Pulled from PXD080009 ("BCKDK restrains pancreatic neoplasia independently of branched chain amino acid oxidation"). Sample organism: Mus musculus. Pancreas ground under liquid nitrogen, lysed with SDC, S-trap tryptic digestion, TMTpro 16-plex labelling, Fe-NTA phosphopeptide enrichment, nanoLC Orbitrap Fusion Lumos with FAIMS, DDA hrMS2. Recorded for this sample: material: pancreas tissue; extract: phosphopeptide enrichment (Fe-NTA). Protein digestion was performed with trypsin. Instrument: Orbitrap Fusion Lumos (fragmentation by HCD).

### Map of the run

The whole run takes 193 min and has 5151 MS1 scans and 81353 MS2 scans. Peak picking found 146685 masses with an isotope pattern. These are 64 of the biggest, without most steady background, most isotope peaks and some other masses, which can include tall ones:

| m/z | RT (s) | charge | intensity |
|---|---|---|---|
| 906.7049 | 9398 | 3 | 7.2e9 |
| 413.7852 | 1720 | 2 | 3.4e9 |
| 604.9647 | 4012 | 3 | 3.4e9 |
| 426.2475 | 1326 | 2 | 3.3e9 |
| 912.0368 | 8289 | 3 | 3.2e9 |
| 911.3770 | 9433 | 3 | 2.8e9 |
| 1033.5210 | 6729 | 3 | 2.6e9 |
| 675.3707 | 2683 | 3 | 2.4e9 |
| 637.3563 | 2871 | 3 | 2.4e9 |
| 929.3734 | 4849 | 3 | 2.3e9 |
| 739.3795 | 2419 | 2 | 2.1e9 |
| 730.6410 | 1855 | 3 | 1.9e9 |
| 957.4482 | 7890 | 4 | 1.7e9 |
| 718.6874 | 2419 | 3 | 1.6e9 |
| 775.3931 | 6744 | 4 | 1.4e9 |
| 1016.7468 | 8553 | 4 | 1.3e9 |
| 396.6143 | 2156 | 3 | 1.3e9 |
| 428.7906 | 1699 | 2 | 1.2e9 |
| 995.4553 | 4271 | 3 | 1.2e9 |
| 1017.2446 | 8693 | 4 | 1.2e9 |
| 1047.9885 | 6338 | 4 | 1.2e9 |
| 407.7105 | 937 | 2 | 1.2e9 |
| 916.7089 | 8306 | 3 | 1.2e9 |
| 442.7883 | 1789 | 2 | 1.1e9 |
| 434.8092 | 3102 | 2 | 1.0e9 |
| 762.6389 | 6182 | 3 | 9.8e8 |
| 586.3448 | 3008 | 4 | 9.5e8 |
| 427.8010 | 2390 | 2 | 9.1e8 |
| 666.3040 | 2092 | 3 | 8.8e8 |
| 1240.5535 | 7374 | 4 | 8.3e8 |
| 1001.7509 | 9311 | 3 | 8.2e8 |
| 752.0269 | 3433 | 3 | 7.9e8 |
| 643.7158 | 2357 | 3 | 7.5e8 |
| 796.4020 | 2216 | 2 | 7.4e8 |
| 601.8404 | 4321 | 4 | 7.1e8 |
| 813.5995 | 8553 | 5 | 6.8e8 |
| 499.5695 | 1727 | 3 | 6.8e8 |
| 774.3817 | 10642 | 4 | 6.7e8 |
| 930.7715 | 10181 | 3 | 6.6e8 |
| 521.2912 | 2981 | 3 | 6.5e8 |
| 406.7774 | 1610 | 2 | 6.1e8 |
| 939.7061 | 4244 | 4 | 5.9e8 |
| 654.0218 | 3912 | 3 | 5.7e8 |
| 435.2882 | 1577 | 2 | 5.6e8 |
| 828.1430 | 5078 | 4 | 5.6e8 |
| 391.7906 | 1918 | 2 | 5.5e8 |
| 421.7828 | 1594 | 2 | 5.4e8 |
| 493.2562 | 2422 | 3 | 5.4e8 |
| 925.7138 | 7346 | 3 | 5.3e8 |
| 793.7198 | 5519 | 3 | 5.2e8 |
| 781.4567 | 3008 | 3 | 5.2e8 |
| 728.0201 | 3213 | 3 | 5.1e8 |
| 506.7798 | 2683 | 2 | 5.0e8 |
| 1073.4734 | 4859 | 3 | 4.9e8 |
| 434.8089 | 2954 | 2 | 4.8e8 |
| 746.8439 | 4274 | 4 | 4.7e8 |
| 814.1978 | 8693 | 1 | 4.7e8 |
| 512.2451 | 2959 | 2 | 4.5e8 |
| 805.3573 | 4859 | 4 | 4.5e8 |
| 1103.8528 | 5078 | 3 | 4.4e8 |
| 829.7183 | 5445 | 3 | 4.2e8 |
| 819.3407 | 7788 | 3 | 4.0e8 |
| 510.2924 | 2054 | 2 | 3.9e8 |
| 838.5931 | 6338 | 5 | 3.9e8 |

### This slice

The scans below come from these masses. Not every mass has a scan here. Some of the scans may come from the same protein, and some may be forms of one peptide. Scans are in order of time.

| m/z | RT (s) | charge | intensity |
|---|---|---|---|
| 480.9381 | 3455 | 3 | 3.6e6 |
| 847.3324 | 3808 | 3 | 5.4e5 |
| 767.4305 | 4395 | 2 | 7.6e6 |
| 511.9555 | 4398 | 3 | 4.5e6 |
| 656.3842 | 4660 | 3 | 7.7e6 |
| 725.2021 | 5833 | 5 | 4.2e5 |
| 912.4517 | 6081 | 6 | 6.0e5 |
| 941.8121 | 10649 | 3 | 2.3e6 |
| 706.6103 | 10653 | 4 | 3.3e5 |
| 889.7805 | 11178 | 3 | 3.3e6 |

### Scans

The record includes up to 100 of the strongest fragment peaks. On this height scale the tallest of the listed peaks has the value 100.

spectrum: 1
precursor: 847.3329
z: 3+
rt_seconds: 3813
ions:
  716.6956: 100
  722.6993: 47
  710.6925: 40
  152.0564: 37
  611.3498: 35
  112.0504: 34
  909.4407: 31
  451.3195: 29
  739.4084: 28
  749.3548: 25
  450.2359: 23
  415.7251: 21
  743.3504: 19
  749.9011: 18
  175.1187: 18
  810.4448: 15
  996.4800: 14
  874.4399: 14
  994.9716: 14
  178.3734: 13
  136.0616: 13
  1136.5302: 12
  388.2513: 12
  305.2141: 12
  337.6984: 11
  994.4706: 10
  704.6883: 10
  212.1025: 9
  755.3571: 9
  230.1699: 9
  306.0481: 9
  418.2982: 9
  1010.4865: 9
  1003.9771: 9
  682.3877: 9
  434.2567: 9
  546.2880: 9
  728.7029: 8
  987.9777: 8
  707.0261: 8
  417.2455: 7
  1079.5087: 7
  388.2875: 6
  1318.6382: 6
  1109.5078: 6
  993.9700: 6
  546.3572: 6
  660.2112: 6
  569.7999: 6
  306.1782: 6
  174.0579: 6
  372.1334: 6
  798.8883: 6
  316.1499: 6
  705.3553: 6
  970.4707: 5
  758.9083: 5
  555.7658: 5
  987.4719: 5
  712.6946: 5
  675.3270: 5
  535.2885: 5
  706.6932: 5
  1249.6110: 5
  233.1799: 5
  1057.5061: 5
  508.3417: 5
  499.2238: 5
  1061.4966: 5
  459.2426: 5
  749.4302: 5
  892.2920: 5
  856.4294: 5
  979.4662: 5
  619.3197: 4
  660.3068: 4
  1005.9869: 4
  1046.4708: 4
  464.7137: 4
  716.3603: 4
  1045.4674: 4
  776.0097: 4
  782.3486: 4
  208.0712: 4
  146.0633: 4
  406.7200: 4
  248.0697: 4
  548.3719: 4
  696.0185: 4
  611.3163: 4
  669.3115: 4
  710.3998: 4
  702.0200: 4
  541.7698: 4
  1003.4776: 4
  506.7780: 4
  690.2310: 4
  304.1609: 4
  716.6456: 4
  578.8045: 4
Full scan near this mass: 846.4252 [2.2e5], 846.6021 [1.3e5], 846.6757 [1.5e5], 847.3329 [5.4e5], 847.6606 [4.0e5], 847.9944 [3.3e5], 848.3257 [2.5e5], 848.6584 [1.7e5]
Assigned peaks: 909.44: y_7 | 175.12: y_1 | 1136.53: y_10-H3PO4 | 305.21: tag ion | 337.70: b_4-H3PO4(2+) | 1010.49: y_8 | 546.29: y_4 | 417.25: y_3 | 1079.51: y_9-H3PO4 | 675.33: y_5 | 1249.61: y_11-H3PO4 | 464.71: b_6-H3PO4(2+) | 304.16: y_2
Candidate sequences: {"(+304.21)-S(+79.97)GSRSS(+79.97)S(+79.97)LGS(+79.97)TPHEELER": "unlikely", "(+304.21)-S(+79.97)GSRS(+79.97)SS(+79.97)LGS(+79.97)TPHEELER": "unlikely", "(+304.21)-SGS(+79.97)RSS(+79.97)S(+79.97)LGS(+79.97)TPHEELER": "unlikely", "(+304.21)-SGS(+79.97)RS(+79.97)SS(+79.97)LGS(+79.97)TPHEELER": "unlikely"}
Protein: Eukaryotic translation initiation factor 4E transporter (Eif4enif1, Q9EST3), if the peptide is right

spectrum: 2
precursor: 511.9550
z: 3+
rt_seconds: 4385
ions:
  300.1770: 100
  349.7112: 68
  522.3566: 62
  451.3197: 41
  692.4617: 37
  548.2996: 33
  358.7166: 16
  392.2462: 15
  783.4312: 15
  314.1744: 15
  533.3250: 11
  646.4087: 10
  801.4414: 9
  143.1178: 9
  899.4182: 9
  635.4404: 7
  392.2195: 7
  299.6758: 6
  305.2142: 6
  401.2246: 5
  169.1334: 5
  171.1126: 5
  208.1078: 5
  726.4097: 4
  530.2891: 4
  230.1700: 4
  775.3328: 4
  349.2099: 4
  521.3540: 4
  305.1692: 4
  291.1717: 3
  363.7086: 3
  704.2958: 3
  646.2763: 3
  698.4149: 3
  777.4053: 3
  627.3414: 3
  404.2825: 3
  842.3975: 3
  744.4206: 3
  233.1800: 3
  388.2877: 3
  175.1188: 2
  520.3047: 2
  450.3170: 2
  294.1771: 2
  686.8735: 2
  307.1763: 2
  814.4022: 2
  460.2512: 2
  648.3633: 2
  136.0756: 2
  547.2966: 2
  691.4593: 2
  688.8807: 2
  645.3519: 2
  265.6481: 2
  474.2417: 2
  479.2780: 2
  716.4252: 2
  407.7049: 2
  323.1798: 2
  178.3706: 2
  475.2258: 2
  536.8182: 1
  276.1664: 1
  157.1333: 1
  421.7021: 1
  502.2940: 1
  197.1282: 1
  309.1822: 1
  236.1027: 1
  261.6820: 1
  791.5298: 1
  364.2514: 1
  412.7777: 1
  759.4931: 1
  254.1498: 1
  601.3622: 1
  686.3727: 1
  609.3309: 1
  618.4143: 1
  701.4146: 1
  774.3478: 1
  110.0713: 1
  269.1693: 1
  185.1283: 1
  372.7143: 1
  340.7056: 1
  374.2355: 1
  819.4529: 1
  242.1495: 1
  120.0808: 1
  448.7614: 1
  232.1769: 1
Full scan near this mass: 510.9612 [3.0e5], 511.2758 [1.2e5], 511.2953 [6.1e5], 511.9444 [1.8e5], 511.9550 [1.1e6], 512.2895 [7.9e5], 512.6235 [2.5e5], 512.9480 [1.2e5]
Assigned peaks: 522.36: y_2 | 451.32: y_1 | 692.46: y_4 | 548.30: b_3-H3PO4 | 392.25: b_1 | 801.44: b_6-H3PO4 | 899.42: b_6 | 635.44: y_3 | 305.21: tag ion | 646.28: b_3 | 842.40: b_5 | 744.42: b_5-H3PO4 | 814.40: a_5 | 645.35: b_4-H3PO4 | 479.28: b_2 | 261.68: y_2(2+) | 791.53: y_5 | 364.25: a_1 | 254.15: internal PVG | 618.41: y_3-NH3 | 242.15: internal GLA
Candidate sequences: {"(+304.21)-SSS(+79.97)PVGLAK(+304.21)": "confident"}
Protein: Eukaryotic translation initiation factor 4E transporter (Eif4enif1, Q9EST3)

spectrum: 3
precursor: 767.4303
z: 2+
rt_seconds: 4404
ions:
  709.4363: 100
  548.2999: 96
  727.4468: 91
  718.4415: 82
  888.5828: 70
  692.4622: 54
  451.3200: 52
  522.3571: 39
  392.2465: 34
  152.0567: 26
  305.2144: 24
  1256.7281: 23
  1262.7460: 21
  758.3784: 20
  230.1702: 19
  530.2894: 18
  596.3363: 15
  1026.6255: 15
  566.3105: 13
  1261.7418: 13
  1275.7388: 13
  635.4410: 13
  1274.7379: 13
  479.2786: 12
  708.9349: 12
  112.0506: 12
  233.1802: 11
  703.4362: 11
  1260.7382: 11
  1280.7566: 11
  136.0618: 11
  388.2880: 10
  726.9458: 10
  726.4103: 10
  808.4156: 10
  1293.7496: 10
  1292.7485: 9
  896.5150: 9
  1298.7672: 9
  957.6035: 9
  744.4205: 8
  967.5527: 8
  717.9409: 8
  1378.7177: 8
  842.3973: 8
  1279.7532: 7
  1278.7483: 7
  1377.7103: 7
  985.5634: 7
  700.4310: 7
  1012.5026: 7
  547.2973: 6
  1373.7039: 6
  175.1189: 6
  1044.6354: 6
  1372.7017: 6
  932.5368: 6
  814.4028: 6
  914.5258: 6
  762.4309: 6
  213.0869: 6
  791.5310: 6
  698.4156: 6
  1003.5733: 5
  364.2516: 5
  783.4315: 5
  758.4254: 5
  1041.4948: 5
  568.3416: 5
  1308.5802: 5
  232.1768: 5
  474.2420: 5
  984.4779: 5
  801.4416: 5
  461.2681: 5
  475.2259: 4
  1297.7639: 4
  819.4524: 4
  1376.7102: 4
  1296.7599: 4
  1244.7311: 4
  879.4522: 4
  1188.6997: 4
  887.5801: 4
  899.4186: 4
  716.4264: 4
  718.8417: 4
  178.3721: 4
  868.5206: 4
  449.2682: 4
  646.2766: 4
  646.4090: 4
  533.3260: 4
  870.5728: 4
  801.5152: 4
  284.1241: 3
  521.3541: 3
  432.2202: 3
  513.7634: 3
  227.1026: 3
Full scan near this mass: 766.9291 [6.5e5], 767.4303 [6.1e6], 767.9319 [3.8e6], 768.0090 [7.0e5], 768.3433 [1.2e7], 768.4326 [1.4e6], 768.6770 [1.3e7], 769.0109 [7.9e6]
Same neutral mass as scan 2, at another charge and at about the same time. The peaks in common include that scan's b_3, b_5, b_6, y_1, y_2, y_3, y_4 and y_5.
Assigned peaks: 548.30: b_3-H3PO4 | 718.44: precursor-H3PO4(2+) | 888.58: y_6 | 692.46: y_4 | 451.32: y_1 | 522.36: y_2 | 392.25: b_1 | 305.21: tag ion | 635.44: y_3 | 479.28: b_2 | 957.60: y_7-H3PO4 | 744.42: b_5-H3PO4 | 842.40: b_5 | 985.56: b_8-H3PO4 | 1012.50: b_7 | 1044.64: y_8-H3PO4 | 814.40: a_5 | 914.53: b_7-H3PO4 | 791.53: y_5 | 364.25: a_1 | 758.43: precursor-H2O(2+) | 801.44: b_6-H3PO4 | 461.27: b_2-H2O | 899.42: b_6 | 646.28: b_3
Candidate sequences: {"(+304.21)-SSS(+79.97)PVGLAK(+304.21)": "confident"}
Protein: Eukaryotic translation initiation factor 4E transporter (Eif4enif1, Q9EST3)

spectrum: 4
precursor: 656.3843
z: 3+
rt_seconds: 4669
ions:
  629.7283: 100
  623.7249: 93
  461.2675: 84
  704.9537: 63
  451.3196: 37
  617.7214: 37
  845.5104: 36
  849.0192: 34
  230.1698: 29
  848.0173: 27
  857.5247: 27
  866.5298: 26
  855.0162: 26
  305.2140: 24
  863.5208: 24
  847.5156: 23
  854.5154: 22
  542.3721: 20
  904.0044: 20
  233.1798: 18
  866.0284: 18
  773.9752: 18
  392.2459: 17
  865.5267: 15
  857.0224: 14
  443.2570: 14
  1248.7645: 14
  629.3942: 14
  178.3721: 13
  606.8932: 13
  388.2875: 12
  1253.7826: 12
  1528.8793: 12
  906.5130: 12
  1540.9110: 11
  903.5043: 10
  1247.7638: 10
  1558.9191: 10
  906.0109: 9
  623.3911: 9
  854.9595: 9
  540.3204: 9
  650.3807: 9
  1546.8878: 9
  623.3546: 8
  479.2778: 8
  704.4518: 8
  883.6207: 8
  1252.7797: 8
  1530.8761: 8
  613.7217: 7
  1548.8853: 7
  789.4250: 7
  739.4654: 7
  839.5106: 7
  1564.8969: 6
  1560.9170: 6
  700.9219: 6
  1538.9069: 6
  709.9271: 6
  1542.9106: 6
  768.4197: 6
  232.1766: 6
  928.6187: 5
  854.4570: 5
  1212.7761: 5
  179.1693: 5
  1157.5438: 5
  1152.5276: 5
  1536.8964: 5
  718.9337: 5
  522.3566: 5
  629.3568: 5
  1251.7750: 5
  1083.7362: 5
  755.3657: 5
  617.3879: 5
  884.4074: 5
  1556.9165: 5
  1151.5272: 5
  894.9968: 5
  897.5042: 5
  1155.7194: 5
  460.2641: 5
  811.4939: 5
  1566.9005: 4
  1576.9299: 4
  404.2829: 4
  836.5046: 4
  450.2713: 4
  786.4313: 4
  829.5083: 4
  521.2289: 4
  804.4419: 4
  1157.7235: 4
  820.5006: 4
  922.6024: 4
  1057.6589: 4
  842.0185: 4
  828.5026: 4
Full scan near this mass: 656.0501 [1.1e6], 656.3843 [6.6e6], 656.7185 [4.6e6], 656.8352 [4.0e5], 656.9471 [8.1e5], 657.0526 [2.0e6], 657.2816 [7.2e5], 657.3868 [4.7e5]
Assigned peaks: 623.72: precursor-H3PO4(3+) | 461.27: b_2-H3PO4 | 704.95: y_7(2+) | 451.32: y_1 | 305.21: tag ion | 542.37: y_4(2+) | 392.25: b_1 | 606.89: y_5(2+) | 650.38: precursor-H2O(3+) | 883.62: y_2 | 739.47: y_8-H3PO4(2+) | 709.93: b_8-H3PO4(2+) | 1212.78: y_5 | 1083.74: y_4 | 755.37: b_4 | 884.41: b_5 | 786.43: b_5-H3PO4
Candidate sequences: {"(+304.21)-SS(+79.97)PVESLK(+304.21)K(+304.21)": "confident"}
Protein: Eukaryotic translation initiation factor 4E transporter (Eif4enif1, Q9EST3)

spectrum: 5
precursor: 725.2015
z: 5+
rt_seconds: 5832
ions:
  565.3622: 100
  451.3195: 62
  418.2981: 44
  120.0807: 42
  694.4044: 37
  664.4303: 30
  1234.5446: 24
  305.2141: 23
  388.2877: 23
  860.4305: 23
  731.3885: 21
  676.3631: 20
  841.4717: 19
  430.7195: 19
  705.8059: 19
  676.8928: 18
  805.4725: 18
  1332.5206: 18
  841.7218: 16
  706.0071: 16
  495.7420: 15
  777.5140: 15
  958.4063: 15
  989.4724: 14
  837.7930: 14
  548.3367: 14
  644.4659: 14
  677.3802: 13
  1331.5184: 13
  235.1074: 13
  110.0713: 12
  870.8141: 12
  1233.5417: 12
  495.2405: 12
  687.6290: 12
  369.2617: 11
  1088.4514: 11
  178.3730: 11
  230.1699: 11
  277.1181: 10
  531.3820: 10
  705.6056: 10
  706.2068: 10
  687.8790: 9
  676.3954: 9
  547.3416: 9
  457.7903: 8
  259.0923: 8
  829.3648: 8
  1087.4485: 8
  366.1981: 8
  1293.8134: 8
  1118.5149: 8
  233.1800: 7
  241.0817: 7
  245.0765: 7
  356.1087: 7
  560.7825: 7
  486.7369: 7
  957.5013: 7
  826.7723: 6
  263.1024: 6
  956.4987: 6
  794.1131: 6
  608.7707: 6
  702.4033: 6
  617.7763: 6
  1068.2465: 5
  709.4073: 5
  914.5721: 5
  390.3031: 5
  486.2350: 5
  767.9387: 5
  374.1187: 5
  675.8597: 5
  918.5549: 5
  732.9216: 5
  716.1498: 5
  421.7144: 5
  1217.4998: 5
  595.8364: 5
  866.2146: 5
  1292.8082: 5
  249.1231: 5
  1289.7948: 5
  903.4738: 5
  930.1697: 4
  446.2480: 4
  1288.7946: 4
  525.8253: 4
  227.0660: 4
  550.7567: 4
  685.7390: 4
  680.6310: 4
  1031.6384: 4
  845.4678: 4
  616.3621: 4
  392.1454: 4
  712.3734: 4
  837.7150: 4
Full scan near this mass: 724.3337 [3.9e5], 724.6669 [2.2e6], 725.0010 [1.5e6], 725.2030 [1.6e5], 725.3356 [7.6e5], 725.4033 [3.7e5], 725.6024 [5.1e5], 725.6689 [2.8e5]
Assigned peaks: 565.36: y_2 | 451.32: y_1 | 664.43: y_3 | 305.21: tag ion | 705.81: precursor-H3PO4(5+) 13C | 706.01: precursor-H3PO4(5+) 13C2 | 777.51: y_4 | 548.34: y_2-NH3 | 110.07: immonium H | 369.26: b_1(2+) | 705.61: precursor-H3PO4(5+) | 706.21: precursor-H3PO4(5+) 13C3 | 457.79: y_5(2+) | 826.77: b_14(3+) | 914.57: y_5 | 767.94: b_9(2+) | 903.47: b_16(3+) | 525.83: b_4(2+)
Candidate sequences: {"(+304.21)-K(+304.21)PSELNGEASK(+304.21)S(+79.97)QEMVHLVNK(+304.21)": "possible", "(+304.21)-K(+304.21)PSELNGEAS(+79.97)K(+304.21)SQEMVHLVNK(+304.21)": "unlikely"}
Protein: CD44 antigen (Cd44, P15379)

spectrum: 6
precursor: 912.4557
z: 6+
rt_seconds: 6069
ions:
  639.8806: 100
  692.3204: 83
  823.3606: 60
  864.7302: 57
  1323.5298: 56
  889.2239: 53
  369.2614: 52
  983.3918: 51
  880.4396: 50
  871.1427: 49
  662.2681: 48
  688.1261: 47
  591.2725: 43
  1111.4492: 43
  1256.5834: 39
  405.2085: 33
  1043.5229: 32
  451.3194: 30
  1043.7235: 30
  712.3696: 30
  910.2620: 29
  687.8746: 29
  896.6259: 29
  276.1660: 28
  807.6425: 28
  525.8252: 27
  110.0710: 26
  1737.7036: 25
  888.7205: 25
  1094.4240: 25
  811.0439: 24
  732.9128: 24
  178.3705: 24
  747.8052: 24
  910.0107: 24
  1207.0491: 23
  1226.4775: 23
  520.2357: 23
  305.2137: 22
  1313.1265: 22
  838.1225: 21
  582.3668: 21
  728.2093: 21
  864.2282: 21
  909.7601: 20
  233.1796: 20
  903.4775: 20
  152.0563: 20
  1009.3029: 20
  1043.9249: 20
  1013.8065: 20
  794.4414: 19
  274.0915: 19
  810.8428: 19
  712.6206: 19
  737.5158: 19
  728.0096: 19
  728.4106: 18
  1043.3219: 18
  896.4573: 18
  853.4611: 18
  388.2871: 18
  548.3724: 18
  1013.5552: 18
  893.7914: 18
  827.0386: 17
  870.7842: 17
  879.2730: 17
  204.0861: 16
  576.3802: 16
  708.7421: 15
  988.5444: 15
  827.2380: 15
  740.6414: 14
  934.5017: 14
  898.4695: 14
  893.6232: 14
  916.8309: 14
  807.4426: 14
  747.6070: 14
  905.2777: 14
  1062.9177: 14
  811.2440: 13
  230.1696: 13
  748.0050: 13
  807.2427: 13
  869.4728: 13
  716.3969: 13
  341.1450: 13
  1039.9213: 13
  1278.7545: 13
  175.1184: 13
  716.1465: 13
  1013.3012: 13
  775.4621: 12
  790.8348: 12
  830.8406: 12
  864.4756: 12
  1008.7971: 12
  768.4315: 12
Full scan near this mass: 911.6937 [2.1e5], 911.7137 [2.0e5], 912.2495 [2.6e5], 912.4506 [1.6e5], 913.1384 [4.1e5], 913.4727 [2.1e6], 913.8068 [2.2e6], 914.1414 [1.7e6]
Assigned peaks: 692.32: y_6 | 823.36: y_7 | 1323.53: y_11 | 369.26: b_1(2+) | 983.39: y_8 | 662.27: y_11(2+) | 591.27: y_5 | 1111.45: y_9 | 1256.58: y_19(2+) | 405.21: y_3 | 276.17: y_2 | 525.83: b_4(2+) | 110.07: immonium H | 1737.70: y_15 | 1094.42: y_9-NH3 | 1207.05: y_18(2+) | 1226.48: y_10 | 520.24: y_4 | 305.21: tag ion | 1313.13: y_20(2+) | 582.37: b_5(2+) | 903.48: b_16(3+) | 737.52: b_1 | 341.15: internal PDQ | 175.12: y_1 | 775.46: internal VNK(+304.21)E
Candidate sequences: {"(+304.21)-K(+304.21)PSELNGEAS(+79.97)K(+304.21)SQEMVHLVNK(+304.21)EPSETPDQC(+57.02)MTADETR": "possible", "(+304.21)-K(+304.21)PSELNGEASK(+304.21)S(+79.97)QEMVHLVNK(+304.21)EPSETPDQC(+57.02)MTADETR": "possible"}
Protein: CD44 antigen (Cd44, P15379)

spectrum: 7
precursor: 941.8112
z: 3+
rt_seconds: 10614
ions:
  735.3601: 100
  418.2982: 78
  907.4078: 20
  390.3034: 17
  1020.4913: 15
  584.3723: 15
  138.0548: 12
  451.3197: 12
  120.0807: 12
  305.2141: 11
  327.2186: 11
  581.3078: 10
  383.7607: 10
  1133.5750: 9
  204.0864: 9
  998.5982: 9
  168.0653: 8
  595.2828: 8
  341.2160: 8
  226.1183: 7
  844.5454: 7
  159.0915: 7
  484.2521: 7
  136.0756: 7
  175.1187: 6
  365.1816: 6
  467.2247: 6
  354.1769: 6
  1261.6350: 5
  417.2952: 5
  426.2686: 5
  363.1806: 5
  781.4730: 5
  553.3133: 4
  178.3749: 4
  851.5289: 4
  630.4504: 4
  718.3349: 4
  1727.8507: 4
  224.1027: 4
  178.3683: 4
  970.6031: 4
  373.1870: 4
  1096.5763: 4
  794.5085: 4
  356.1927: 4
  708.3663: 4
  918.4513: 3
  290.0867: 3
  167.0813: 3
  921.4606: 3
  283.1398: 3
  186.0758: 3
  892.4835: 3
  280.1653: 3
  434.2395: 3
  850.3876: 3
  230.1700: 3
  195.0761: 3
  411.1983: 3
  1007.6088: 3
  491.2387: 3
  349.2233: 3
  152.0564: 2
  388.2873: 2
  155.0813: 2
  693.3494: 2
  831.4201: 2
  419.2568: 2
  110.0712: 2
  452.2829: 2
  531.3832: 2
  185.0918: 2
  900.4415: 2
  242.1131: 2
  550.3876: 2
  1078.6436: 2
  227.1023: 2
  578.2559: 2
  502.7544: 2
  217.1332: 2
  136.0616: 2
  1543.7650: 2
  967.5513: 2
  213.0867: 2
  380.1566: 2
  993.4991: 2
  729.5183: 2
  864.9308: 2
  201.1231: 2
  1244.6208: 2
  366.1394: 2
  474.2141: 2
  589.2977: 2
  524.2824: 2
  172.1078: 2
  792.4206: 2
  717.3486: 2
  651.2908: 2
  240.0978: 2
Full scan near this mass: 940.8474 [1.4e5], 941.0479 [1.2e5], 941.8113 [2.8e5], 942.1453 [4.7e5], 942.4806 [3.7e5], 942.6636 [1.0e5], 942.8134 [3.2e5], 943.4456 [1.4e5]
Assigned peaks: 735.36: y_6 | 418.30: b_1 | 907.41: y_8 | 390.30: a_1 | 1020.49: y_9 | 584.37: b_3-H3PO4 | 120.08: immonium F | 305.21: tag ion | 1133.58: y_10 | 998.60: b_7-H3PO4 | 595.28: internal PSGPQQ | 226.12: internal PQ | 175.12: y_1 | 467.22: internal PSGPQ | 354.18: internal PQQ | 1261.64: y_11 | 363.18: y_3 | 851.53: b_6-H3PO4 | 718.33: y_6-NH3 | 1727.85: y_16 | 224.10: internal PSG-H2O | 373.19: internal PFQ | 1096.58: b_7 | 794.51: b_5-H3PO4 | 167.08: internal PS-H2O | 283.14: internal GPQ | 892.48: b_5 | 850.39: y_7 | 411.20: internal GPQQ | 491.24: y_4 | 155.08: internal GP | 185.09: internal PS | 242.11: internal PSG | 1543.77: y_14 | 213.09: internal DP | 474.21: y_4-NH3
Candidate sequences: {"(+304.21)-IPS(+79.97)PIGFPSGPQQLLGDPFQGMR": "confident"}
Protein: Eukaryotic translation initiation factor 4E transporter (Eif4enif1, Q9EST3)

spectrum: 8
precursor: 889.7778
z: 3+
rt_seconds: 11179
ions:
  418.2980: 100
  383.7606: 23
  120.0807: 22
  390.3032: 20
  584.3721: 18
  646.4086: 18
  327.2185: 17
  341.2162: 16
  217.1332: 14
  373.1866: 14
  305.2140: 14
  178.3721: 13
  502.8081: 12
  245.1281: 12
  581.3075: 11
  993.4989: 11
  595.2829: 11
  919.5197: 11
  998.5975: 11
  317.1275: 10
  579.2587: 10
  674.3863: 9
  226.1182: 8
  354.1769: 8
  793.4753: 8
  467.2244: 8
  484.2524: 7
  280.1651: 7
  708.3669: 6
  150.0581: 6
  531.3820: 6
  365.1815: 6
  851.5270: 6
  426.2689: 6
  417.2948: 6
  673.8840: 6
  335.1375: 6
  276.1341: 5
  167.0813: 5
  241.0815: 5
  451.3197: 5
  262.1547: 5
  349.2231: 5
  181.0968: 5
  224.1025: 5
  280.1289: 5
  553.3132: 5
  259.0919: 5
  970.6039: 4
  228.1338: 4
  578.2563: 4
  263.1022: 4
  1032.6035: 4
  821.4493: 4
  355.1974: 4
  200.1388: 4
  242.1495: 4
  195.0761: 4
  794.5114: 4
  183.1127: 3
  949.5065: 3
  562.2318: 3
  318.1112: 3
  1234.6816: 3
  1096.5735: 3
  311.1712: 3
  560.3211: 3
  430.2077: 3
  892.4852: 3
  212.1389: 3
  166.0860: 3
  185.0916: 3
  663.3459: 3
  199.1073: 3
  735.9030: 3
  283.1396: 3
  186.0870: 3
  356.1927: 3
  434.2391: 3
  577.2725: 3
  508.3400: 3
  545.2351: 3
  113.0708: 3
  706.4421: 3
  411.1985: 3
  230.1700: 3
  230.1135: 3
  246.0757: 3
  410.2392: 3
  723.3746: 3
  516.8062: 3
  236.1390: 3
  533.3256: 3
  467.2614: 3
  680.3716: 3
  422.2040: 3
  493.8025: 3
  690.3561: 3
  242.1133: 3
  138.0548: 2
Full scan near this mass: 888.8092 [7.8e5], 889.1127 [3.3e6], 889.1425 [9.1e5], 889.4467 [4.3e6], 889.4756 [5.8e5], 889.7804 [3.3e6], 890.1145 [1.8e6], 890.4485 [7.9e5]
Relative to scan 7, this peptide measures about 156.10 Da lighter. Shared peaks include that scan's b_1, b_5 and b_7. Shifted by that mass: that scan's y_4 to 335.14 (y_3 here), y_6 to 579.26 (y_5 here).
Assigned peaks: 418.30: b_1 | 120.08: immonium F | 390.30: a_1 | 584.37: b_3-H3PO4 | 373.19: internal PFQ | 305.21: tag ion | 595.28: internal PSGPQQ | 998.60: b_7-H3PO4 | 317.13: y_3-H2O | 579.26: y_5 | 354.18: internal PQQ | 467.22: internal PSGPQ | 150.06: y_1 | 851.53: b_6-H3PO4 | 335.14: y_3 | 224.10: internal PSG-H2O | 794.51: b_5-H3PO4 | 949.51: b_6 | 562.23: y_5-NH3 | 318.11: y_3-NH3 | 1096.57: b_7 | 430.21: internal PFQG | 892.49: b_5 | 283.14: internal GPQ | 411.20: internal GPQQ | 467.26: internal PQQL | 242.11: internal PSG
Candidate sequences: {"(+304.21)-IPS(+79.97)PIGFPSGPQQLLGDPFQGM": "probable"}
Protein: Eukaryotic translation initiation factor 4E transporter (Eif4enif1, Q9EST3)

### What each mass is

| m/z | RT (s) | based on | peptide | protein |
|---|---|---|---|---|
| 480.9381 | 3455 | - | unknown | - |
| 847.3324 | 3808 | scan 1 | (+304.21)-S(+79.97)GSRSS(+79.97)S(+79.97)LGS(+79.97)TPHEELER (only a guess) | Eif4enif1, if the peptide is right |
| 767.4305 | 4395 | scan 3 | (+304.21)-SSS(+79.97)PVGLAK(+304.21) | Eif4enif1 |
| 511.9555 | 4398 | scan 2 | (+304.21)-SSS(+79.97)PVGLAK(+304.21) | Eif4enif1 |
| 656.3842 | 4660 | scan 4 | (+304.21)-SS(+79.97)PVESLK(+304.21)K(+304.21) | Eif4enif1 |
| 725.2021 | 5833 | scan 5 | (+304.21)-K(+304.21)PSELNGEASK(+304.21)S(+79.97)QEMVHLVNK(+304.21) (site uncertain) | Cd44 |
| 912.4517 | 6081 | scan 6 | (+304.21)-K(+304.21)PSELNGEAS(+79.97)K(+304.21)SQEMVHLVNK(+304.21)EPSETPDQC(+57.02)MTADETR (site uncertain) | Cd44 |
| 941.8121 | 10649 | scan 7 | (+304.21)-IPS(+79.97)PIGFPSGPQQLLGDPFQGMR | Eif4enif1 |
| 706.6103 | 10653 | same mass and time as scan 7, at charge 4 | (+304.21)-IPS(+79.97)PIGFPSGPQQLLGDPFQGMR | Eif4enif1 |
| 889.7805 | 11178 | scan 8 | (+304.21)-IPS(+79.97)PIGFPSGPQQLLGDPFQGM | Eif4enif1 |

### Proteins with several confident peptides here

- Scans 2, 3, 4, 7 and 8: 4 peptides of Eukaryotic translation initiation factor 4E transporter (Eif4enif1, Q9EST3). These scans cover residues 76-84, 584-606 and 947-955 of its 983 residues. Scan 1 may belong here too.
- Scans 5 and 6: 2 peptides of CD44 antigen (Cd44, P15379). These scans cover residues 731-767 of its 778 residues.